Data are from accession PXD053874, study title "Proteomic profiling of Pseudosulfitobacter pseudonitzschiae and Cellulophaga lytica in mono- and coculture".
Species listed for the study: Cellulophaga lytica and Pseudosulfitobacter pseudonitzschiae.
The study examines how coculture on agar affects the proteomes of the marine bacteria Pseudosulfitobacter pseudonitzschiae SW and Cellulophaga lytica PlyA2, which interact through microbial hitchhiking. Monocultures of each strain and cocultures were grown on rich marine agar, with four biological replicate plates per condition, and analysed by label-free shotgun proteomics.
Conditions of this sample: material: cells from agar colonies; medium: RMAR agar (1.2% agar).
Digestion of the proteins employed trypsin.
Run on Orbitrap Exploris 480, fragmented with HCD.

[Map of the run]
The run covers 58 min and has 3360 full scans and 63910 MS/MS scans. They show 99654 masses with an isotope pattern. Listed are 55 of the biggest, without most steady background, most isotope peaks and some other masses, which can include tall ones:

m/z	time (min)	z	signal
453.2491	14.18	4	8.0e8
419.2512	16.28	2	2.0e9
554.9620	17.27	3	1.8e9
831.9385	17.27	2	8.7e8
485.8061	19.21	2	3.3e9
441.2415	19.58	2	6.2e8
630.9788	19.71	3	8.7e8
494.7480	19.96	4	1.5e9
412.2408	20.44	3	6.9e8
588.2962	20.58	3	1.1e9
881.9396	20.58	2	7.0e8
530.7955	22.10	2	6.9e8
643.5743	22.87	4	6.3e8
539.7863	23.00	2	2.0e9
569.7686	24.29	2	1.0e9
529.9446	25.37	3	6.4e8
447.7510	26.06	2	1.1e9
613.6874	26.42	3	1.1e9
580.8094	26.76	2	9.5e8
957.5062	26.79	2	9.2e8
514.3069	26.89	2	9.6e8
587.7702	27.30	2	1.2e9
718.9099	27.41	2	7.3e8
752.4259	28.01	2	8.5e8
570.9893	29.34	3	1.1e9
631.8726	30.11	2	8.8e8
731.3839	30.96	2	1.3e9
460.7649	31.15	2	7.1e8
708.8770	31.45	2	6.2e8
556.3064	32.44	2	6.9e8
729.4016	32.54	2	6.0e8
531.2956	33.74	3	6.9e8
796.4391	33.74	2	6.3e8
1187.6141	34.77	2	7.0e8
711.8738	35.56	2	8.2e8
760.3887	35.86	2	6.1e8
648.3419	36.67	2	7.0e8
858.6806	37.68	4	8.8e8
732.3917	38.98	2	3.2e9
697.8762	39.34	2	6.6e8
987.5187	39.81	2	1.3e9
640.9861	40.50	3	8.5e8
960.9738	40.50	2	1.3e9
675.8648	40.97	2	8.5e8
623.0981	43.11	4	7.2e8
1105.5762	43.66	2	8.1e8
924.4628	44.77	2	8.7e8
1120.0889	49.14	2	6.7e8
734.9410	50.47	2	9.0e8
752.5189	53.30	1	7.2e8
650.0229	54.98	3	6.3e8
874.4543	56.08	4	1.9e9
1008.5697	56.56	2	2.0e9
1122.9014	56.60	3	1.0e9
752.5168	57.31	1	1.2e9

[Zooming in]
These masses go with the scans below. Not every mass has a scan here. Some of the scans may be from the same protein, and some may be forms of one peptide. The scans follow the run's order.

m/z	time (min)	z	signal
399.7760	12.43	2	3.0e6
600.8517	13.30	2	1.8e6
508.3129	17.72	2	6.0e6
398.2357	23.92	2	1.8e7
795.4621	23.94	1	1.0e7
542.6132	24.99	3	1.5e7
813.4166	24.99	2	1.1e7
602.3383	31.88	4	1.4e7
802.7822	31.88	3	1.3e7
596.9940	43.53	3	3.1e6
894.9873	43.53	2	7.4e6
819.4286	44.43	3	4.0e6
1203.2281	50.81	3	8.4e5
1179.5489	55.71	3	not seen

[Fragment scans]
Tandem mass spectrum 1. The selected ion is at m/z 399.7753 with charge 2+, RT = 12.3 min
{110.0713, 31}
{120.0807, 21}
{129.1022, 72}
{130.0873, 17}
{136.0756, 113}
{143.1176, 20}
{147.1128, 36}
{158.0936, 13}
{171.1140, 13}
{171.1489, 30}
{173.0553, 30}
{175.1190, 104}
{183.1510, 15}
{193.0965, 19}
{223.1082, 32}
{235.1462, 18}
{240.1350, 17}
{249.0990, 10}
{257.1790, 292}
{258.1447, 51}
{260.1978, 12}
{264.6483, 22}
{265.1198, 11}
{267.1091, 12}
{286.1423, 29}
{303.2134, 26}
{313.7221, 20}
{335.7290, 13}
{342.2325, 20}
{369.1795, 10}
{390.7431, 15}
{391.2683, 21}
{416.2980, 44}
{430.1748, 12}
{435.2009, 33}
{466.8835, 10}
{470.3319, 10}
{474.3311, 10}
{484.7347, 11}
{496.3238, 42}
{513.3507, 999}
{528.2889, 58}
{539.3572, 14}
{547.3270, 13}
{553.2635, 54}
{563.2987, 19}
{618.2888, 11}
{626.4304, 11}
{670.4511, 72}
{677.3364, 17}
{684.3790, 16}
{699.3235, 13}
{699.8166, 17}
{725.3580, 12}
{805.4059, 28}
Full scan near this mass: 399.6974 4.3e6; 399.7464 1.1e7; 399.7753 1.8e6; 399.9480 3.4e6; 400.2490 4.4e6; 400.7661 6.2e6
Peak identities: 147.1128 [y1], 260.1978 [y2], 474.3311 [y4], 670.4511 [y6], 335.7290 [y6²⁺], 539.3572 [b5], 129.1022 [y1-H2O], 130.0873 [y1-NH3], 391.2683 [parent-NH3²⁺]
Peptide matches:
#1 KPVTILK, probability 0.90

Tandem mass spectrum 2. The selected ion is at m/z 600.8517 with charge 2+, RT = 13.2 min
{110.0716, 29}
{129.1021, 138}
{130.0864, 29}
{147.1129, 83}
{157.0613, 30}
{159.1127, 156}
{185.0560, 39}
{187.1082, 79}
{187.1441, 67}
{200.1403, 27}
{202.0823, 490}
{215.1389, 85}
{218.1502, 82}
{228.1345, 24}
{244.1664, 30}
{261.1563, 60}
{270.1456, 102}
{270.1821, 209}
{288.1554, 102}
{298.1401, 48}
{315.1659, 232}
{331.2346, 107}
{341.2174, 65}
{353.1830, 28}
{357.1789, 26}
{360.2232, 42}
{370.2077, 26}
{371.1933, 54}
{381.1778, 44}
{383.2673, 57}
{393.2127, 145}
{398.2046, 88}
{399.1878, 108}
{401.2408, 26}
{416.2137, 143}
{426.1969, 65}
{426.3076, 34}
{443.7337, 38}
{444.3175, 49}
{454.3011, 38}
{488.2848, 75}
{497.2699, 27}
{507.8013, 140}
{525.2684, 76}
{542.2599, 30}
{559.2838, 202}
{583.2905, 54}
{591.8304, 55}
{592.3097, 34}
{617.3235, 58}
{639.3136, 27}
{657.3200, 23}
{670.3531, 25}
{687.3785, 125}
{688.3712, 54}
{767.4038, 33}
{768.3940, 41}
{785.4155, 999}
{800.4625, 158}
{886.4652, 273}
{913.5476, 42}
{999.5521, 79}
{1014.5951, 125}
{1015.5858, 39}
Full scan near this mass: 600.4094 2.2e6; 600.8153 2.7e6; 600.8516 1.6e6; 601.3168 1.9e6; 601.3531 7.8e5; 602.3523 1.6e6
Peak identities: 147.1129 [y1], 261.1563 [y2], 559.2838 [y5], 687.3785 [y6], 800.4625 [y7], 913.5476 [y8], 1014.5951 [y9], 507.8013 [y9²⁺], 187.1082 [b2], 288.1554 [b3], 401.2408 [b4], 129.1021 [y1-H2O], 130.0864 [y1-NH3], 542.2599 [y5-NH3], 670.3531 [y6-NH3], 270.1456 [b3-H2O], 159.1127 [a2]
Peptide matches:
#1 SVTILKPNSNK, probability 0.99

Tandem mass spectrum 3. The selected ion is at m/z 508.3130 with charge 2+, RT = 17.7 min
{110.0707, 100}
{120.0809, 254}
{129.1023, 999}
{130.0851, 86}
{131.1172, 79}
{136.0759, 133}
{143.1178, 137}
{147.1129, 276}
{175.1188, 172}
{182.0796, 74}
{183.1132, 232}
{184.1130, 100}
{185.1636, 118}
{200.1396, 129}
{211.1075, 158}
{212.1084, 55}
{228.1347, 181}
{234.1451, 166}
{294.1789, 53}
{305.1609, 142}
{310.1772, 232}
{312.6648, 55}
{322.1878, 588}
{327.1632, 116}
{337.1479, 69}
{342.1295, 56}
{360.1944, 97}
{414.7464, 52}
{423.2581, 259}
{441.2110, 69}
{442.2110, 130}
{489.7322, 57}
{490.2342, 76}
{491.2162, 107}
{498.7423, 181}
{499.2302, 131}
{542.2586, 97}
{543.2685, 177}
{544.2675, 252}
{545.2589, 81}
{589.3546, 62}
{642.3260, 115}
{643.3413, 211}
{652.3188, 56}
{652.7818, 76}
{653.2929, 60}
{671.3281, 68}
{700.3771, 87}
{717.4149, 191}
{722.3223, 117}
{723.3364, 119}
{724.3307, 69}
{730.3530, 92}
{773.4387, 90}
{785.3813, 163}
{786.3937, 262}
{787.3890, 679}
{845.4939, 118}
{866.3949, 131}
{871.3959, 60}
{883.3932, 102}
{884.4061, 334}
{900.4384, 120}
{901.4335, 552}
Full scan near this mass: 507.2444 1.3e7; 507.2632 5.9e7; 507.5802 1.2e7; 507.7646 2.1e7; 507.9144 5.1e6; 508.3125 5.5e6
Peak identities: 147.1129 [y1], 234.1451 [y2], 589.3546 [y5], 717.4149 [y6], 423.2581 [y7²⁺], 129.1023 [y1-H2O], 130.0851 [y1-NH3], 414.7464 [y7-NH3²⁺], 143.1178 [a2]
Peptide matches:
#1 GLKQELLSK, probability 0.90

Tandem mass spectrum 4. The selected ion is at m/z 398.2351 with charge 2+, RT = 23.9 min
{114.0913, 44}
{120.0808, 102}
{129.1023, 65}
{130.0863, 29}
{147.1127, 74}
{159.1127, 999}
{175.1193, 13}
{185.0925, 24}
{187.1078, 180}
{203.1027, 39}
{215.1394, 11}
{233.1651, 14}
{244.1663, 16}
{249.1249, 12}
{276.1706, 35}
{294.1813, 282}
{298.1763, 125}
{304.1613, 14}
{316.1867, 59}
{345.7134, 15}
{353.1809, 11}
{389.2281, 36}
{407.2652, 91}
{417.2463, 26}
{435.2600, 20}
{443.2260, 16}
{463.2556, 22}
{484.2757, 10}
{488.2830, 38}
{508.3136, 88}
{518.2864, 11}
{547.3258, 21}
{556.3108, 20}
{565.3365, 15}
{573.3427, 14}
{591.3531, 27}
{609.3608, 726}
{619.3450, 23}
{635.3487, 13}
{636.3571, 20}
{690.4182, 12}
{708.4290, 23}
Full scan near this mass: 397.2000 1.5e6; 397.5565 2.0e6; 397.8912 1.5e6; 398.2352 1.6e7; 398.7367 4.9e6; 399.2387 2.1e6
Peak identities: 147.1127 [y1], 294.1813 [y2], 407.2652 [y3], 508.3136 [y4], 609.3608 [y5], 708.4290 [y6], 187.1078 [b2], 129.1023 [y1-H2O], 130.0863 [y1-NH3], 276.1706 [y2-H2O], 591.3531 [y5-H2O], 690.4182 [y6-H2O], 345.7134 [y6-H2O²⁺], 484.2757 [b5-H2O], 159.1127 [a2], 389.2281 [parent-H2O²⁺], 185.0925 [int. TT-H2O], 203.1027 [int. TT], 215.1394 [int. TI], 298.1763 [int. TTI-H2O], 316.1867 [int. TTI], 463.2556 [int. TTIF], 120.0808 [imm(F)]
Peptide matches:
#1 SVTTIFK, probability 0.99
Looks chimeric with: NKEAIFAIER (3+), giving 175.1193 [y1], 304.1613 [y2], 417.2463 [y3], 443.2260 [b4], 488.2830 [y4], 556.3108 [b5], 635.3487 [y5]

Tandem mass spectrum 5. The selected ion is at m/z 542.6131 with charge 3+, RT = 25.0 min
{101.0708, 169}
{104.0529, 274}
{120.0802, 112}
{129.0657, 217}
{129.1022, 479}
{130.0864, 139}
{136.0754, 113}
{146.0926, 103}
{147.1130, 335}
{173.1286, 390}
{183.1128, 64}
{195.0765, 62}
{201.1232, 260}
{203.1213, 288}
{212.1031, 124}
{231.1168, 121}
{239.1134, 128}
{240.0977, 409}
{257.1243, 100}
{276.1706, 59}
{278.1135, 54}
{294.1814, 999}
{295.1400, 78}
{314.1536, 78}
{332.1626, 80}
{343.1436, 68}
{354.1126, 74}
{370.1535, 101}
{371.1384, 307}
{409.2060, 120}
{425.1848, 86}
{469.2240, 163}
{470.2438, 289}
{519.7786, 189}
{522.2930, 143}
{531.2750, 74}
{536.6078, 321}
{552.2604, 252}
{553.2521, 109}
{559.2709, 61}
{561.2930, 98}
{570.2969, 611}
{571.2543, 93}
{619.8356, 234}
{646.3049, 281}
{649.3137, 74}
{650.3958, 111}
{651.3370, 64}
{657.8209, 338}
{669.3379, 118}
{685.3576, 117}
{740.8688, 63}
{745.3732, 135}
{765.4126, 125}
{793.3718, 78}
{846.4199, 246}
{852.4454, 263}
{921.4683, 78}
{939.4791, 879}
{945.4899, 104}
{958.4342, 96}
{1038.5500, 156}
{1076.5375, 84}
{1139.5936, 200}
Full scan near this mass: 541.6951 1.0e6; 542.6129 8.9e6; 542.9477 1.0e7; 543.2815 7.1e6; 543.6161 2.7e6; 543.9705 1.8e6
Peak identities: 147.1130 [y1], 294.1814 [y2], 409.2060 [y3], 522.2930 [y4], 650.3958 [y5], 765.4126 [y6], 852.4454 [y7], 939.4791 [y8], 470.2438 [y8²⁺], 1038.5500 [y9], 519.7786 [y9²⁺], 1139.5936 [y10], 570.2969 [y10²⁺], 619.8356 [y11²⁺], 685.3576 [y12²⁺], 257.1243 [b2], 129.1022 [y1-H2O], 130.0864 [y1-NH3], 276.1706 [y2-H2O], 921.4683 [y8-H2O], 561.2930 [y10-H2O²⁺], 740.8688 [y13-NH3²⁺], 239.1134 [b2-H2O], 240.0977 [b2-NH3], 370.1535 [b3-H2O], 371.1384 [b3-NH3], 469.2240 [b4-H2O], 571.2543 [b5-NH3], 669.3379 [b6-H2O], 958.4342 [b9-H2O], 657.8209 [b12-H2O²⁺], 101.0708 [a1], 536.6078 [parent-H2O³⁺], 173.1286 [int. VT-CO], 183.1128 [int. VT-H2O], 201.1232 [int. VT], 203.1213 [int. MV-CO], 231.1168 [int. MV], 314.1536 [int. MVT-H2O], 332.1626 [int. MVT], 104.0529 [imm(M)], 120.0802 [imm(F)]
Peptide matches:
#1 QQMVTVSSDKIDFK, probability 0.99

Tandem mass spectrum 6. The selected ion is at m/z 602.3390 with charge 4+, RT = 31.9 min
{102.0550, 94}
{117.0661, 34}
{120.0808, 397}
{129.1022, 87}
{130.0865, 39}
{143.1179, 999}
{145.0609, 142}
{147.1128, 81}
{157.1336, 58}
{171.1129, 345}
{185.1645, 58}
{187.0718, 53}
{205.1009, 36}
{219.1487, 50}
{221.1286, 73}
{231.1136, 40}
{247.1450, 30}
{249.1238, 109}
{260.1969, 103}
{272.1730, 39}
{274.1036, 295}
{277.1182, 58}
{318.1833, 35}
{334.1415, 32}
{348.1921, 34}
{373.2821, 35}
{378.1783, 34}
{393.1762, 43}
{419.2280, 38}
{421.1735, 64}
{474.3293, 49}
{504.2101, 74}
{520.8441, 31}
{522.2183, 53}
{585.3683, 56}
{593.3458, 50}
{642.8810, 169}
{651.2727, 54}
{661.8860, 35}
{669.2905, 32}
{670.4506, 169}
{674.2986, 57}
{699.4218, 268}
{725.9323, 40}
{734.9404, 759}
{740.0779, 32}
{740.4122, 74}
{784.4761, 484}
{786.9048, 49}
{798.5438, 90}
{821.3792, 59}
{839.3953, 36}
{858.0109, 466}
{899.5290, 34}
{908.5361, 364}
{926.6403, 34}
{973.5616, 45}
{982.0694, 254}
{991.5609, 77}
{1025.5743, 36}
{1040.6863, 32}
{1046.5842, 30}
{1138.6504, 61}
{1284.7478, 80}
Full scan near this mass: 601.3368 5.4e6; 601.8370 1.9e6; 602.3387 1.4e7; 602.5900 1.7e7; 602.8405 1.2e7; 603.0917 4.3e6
Compared with scan 1, this peptide measures about 1607.79 Da heavier. Recurring here: that scan's y1, y2, y4 and y6.
Peak identities: 147.1128 [y1], 260.1969 [y2], 373.2821 [y3], 474.3293 [y4], 670.4506 [y6], 798.5438 [y7], 926.6403 [y8], 1040.6863 [y9], 520.8441 [y9²⁺], 585.3683 [y10²⁺], 1284.7478 [y11], 642.8810 [y11²⁺], 699.4218 [y12²⁺], 734.9404 [y13²⁺], 784.4761 [y14²⁺], 858.0109 [y15²⁺], 908.5361 [y16²⁺], 982.0694 [y17²⁺], 1046.5842 [y18²⁺], 171.1129 [b2], 839.3953 [b8], 129.1022 [y1-H2O], 130.0865 [y1-NH3], 725.9323 [y13-H2O²⁺], 899.5290 [y16-H2O²⁺], 973.5616 [y17-NH3²⁺], 821.3792 [b8-H2O], 143.1179 [a2], 117.0661 [int. SG-CO], 145.0609 [int. SG], 187.0718 [int. GE], 219.1487 [int. FV-CO], 221.1286 [int. FT-CO], 231.1136 [int. FT-H2O], 247.1450 [int. FV], 249.1238 [int. FT], 274.1036 [int. SGE], 277.1182 [int. EF], 318.1833 [int. FVA], 334.1415 [int. GEF], 348.1921 [int. TFV], 419.2280 [int. TFVA], 421.1735 [int. SGEF], 102.0550 [imm(E)], 120.0808 [imm(F)]
Peptide matches:
#1 AVSGEFTFVAIDENKKPVTILK, probability 0.99

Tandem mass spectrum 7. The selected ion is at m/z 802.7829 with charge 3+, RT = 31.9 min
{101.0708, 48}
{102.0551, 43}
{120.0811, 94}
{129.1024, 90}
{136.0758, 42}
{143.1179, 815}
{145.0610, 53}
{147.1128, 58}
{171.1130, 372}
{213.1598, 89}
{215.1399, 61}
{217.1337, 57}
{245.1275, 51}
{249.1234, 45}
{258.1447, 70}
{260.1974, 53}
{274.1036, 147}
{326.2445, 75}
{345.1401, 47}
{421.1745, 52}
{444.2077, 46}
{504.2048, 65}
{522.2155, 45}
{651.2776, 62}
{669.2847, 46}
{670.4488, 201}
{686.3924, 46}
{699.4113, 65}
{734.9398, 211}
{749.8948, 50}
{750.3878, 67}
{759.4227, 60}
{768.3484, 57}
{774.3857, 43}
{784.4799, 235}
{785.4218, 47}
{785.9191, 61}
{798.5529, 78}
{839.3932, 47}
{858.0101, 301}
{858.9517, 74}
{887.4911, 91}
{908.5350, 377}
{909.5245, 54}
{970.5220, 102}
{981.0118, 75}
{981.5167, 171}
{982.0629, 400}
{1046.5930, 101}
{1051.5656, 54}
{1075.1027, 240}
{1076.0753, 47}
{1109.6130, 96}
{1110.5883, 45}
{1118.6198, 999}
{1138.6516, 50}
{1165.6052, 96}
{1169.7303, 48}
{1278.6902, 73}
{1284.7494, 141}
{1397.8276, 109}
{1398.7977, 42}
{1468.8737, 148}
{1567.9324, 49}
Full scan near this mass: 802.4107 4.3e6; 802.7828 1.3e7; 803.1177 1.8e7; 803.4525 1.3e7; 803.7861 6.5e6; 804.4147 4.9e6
The same neutral mass as scan 6, at another charge and at about the same time. Shared peaks include scan 6's y11, y12²⁺, y13²⁺, y14²⁺, y15²⁺, y16²⁺, y17²⁺ and y18²⁺.
Peak identities: 147.1128 [y1], 260.1974 [y2], 670.4488 [y6], 798.5529 [y7], 1169.7303 [y10], 1284.7494 [y11], 1397.8276 [y12], 699.4113 [y12²⁺], 1468.8737 [y13], 734.9398 [y13²⁺], 1567.9324 [y14], 784.4799 [y14²⁺], 858.0101 [y15²⁺], 908.5350 [y16²⁺], 982.0629 [y17²⁺], 1046.5930 [y18²⁺], 1075.1027 [y19²⁺], 1118.6198 [y20²⁺], 171.1130 [b2], 258.1447 [b3], 444.2077 [b5], 839.3932 [b8], 129.1024 [y1-H2O], 1109.6130 [y20-H2O²⁺], 143.1179 [a2], 145.0610 [int. SG], 215.1399 [int. TI], 249.1234 [int. FT], 274.1036 [int. SGE], 421.1745 [int. SGEF], 102.0551 [imm(E)], 120.0811 [imm(F)]
Peptide matches:
#1 AVSGEFTFVAIDENKKPVTILK, probability 0.99

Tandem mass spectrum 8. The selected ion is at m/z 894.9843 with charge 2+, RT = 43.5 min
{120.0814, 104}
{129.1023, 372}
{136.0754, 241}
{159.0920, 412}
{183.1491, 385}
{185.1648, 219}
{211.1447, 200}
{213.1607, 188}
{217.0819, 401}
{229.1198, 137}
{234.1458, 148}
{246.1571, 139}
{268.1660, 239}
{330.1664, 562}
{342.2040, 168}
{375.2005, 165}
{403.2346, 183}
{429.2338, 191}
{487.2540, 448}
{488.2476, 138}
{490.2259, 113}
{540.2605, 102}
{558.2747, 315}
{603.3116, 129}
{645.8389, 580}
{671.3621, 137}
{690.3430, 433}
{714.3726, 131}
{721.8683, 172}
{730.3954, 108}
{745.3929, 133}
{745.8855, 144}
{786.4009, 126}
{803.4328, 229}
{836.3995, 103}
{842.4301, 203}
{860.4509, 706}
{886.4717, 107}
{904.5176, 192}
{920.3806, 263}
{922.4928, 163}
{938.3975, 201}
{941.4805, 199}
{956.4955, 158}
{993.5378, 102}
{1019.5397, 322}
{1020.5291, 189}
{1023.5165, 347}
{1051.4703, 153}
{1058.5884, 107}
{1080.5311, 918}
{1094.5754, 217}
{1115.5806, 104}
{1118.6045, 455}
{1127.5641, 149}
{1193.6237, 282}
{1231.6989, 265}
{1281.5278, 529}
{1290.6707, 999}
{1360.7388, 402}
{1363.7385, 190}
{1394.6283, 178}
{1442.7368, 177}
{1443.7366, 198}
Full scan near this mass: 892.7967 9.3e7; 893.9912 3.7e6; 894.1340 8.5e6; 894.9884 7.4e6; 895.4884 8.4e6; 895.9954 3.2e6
Peak identities: 234.1458 [y2], 904.5176 [y8], 1019.5397 [y9], 1118.6045 [y10], 1231.6989 [y11], 1360.7388 [y12], 730.3954 [y13²⁺], 217.0819 [b2], 330.1664 [b3], 429.2338 [b4], 558.2747 [b5], 671.3621 [b6], 129.1023 [y1-H2O], 540.2605 [b5-H2O], 886.4717 [parent-NH3²⁺], 342.2040 [int. ELV]
Peptide matches:
#1 SELVEIVDSLENKVSK, probability 0.99
Looks chimeric with: ETYKDWDIDDIPLGYGLSIDEAR (3+), giving 246.1571 [y2], 375.2005 [y3], 490.2259 [y4], 603.3116 [y5], 690.3430 [y6], 860.4509 [y8], 1023.5165 [y9], 1051.4703 [b8], 1080.5311 [y10], 1193.6237 [y11], 1281.5278 [b10], 1290.6707 [y12]

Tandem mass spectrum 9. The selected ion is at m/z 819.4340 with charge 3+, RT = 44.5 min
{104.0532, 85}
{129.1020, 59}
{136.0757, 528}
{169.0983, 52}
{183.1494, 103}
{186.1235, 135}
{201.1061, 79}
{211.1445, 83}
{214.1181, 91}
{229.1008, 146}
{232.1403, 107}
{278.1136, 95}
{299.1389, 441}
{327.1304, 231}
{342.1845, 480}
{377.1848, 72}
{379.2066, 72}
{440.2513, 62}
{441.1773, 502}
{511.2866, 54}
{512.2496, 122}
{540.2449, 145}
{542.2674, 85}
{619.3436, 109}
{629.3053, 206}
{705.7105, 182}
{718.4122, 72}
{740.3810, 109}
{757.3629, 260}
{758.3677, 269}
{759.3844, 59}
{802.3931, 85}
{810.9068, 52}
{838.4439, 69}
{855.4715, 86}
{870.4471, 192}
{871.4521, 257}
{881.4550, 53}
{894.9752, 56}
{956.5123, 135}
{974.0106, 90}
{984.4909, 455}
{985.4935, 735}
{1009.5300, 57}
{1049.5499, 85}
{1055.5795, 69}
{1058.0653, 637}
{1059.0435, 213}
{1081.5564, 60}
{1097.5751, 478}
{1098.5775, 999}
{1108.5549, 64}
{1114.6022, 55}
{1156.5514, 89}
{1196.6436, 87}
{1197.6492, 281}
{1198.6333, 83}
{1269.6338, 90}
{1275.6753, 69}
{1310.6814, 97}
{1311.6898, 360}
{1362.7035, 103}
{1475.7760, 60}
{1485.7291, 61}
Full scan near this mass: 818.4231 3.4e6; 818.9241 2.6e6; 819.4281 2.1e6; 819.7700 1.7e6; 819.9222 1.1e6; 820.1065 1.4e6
Peak identities: 619.3436 [y6], 718.4122 [y7], 855.4715 [y8], 956.5123 [y9], 1055.5795 [y10], 1275.6753 [y12], 1362.7035 [y13], 1475.7760 [y14], 838.4439 [y16²⁺], 894.9752 [y17²⁺], 974.0106 [y19²⁺], 1009.5300 [y20²⁺], 1058.0653 [y21²⁺], 705.7105 [y21³⁺], 1114.6022 [y22²⁺], 229.1008 [b2], 342.1845 [b3], 129.1020 [y1-H2O], 1049.5499 [y21-NH3²⁺], 201.1061 [a2], 440.2513 [int. PAGTI], 511.2866 [int. PAGTIA], 104.0532 [imm(M)], 136.0757 [imm(Y)]
Peptide matches:
#1 MPIPAGTIAELSGYVTHVGNTSLK, probability 0.99
Looks chimeric with: YYNVLNLQSYFGR (2+), giving 232.1403 [y2], 379.2066 [y3], 441.1773 [b3], 540.2449 [b4], 629.3053 [y5], 757.3629 [y6], 870.4471 [y7], 984.4909 [y8], 1097.5751 [y9], 1196.6436 [y10], 1310.6814 [y11]

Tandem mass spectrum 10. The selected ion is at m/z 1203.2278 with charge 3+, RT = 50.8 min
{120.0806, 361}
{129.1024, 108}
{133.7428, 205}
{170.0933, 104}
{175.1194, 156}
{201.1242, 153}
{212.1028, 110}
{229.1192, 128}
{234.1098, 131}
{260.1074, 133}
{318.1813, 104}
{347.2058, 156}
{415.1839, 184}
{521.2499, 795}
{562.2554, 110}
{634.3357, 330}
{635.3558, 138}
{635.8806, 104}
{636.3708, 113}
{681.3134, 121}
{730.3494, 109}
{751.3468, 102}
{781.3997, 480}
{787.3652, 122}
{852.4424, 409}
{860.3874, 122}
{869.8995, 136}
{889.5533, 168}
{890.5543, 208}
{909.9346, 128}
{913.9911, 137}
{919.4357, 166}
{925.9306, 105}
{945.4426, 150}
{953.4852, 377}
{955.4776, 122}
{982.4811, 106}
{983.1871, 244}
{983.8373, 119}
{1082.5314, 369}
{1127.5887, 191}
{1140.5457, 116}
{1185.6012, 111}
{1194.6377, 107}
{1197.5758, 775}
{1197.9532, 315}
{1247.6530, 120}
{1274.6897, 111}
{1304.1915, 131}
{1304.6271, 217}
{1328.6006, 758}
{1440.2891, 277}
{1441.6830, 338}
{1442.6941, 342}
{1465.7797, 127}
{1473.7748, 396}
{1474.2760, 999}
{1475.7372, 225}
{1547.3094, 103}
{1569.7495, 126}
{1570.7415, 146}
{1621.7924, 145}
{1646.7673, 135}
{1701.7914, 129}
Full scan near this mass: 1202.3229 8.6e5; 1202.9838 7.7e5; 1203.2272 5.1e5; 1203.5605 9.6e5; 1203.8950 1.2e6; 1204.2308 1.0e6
Peak identities: 175.1194 [y1], 347.2058 [y3], 521.2499 [y4], 634.3357 [y5], 781.3997 [y6], 852.4424 [y7], 953.4852 [y8], 1082.5314 [y9], 1197.5758 [y10], 1328.6006 [y11], 1441.6830 [y12], 1569.7495 [y13], 318.1813 [b3], 982.4811 [b9], 681.3134 [b12²⁺], 1621.7924 [b14], 1140.5457 [b21²⁺], 909.9346 [b17-H2O²⁺], 945.4426 [b18-H2O²⁺], 212.1028 [int. PN], 260.1074 [int. MQ], 120.0806 [imm(F)], 1442.6941 [y12+i], 1570.7415 [y13+i]
Peptide matches:
#1 AVFPNTTNHYDTLFGGTAMQLMDETAFIC[+71.0371]ATR, probability 0.90

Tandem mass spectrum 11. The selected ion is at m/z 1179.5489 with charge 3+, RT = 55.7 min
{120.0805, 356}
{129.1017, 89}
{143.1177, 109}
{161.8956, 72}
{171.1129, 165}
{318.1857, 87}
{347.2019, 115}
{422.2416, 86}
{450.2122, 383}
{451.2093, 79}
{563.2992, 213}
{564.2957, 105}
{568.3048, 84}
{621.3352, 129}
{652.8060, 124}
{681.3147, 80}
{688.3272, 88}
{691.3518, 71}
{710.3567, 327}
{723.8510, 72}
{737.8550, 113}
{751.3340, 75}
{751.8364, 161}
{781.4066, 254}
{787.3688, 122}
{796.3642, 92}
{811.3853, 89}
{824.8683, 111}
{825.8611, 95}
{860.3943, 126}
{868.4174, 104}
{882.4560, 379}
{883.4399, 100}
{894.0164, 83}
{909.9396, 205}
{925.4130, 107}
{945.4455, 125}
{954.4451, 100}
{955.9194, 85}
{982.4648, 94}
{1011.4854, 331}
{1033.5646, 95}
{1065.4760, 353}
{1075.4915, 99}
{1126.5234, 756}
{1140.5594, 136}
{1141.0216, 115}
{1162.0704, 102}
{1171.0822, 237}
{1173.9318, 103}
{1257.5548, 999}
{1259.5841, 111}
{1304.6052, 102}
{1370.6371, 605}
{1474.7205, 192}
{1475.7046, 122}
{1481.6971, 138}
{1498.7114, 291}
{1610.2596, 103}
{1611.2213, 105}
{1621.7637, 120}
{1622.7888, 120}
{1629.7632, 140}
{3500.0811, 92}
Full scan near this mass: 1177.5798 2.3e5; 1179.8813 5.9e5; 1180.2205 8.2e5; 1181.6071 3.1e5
Compared with scan 10, this peptide measures about 71.04 Da lighter. The peaks in common include scan 10's b3, b9, b12²⁺, b14, b21²⁺ and y3. Moved by the same mass: that scan's y4 to 450.2122, y5 to 563.2992, y6 to 710.3567, y7 to 781.4066, y8 to 882.4560.
Peak identities: 347.2019 [y3], 450.2122 [y4], 563.2992 [y5], 710.3567 [y6], 781.4066 [y7], 882.4560 [y8], 1011.4854 [y9], 1126.5234 [y10], 1257.5548 [y11], 1370.6371 [y12], 1498.7114 [y13], 1629.7632 [y14], 1610.2596 [y29²⁺], 171.1129 [b2], 318.1857 [b3], 982.4648 [b9], 681.3147 [b12²⁺], 1474.7205 [b13], 737.8550 [b13²⁺], 1621.7637 [b14], 811.3853 [b14²⁺], 868.4174 [b16²⁺], 954.4451 [b18²⁺], 1140.5594 [b21²⁺], 1481.6971 [y13-NH3], 909.9396 [b17-H2O²⁺], 945.4455 [b18-H2O²⁺], 1075.4915 [b20-NH3²⁺], 143.1177 [a2], 120.0805 [imm(F)]
Peptide matches:
#1 AVFPNTTNHYDTLFGGTAMQLMDETAFICATR, probability 0.90

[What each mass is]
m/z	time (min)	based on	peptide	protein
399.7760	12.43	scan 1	KPVTILK	Thioesterase superfamily protein (F0RGA9)
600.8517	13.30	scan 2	SVTILKPNSNK	VWA domain-containing protein (F0RCP6)
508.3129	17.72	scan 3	GLKQELLSK	VWA domain-containing protein (F0RCP6)
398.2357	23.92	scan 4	SVTTIFK	Thioesterase superfamily protein (F0RGA9)
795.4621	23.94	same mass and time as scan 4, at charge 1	SVTTIFK	Thioesterase superfamily protein (F0RGA9)
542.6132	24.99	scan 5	QQMVTVSSDKIDFK	Thioesterase superfamily protein (F0RGA9)
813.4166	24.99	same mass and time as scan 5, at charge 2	QQMVTVSSDKIDFK	Thioesterase superfamily protein (F0RGA9)
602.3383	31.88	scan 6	AVSGEFTFVAIDENKKPVTILK	Thioesterase superfamily protein (F0RGA9)
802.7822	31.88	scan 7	AVSGEFTFVAIDENKKPVTILK	Thioesterase superfamily protein (F0RGA9)
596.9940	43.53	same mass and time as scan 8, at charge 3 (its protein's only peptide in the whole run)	SELVEIVDSLENKVSK	Mis12-Mtw1 protein family (F0RFB4) (rests on one peptide)
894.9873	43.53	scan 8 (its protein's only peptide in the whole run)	SELVEIVDSLENKVSK	Mis12-Mtw1 protein family (F0RFB4) (rests on one peptide)
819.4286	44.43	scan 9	MPIPAGTIAELSGYVTHVGNTSLK	Thioesterase superfamily protein (F0RGA9)
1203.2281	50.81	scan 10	AVFPNTTNHYDTLFGGTAMQLMDETAFIC[+71.0371]ATR	Thioesterase superfamily protein (F0RGA9)
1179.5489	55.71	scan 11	AVFPNTTNHYDTLFGGTAMQLMDETAFICATR	Thioesterase superfamily protein (F0RGA9)

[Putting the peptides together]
- Scans 1, 4, 5, 6, 7, 9, 10 and 11: 6 peptides of Thioesterase superfamily protein (Celly_2280, F0RGA9). These scans cover residues 10-48, 52-89 and 107-128 of its 128 residues.
- Scans 2 and 3: 2 peptides of VWA domain-containing protein (Celly_2961, F0RCP6). These scans cover residues 320-330 and 627-635 of its 678 residues.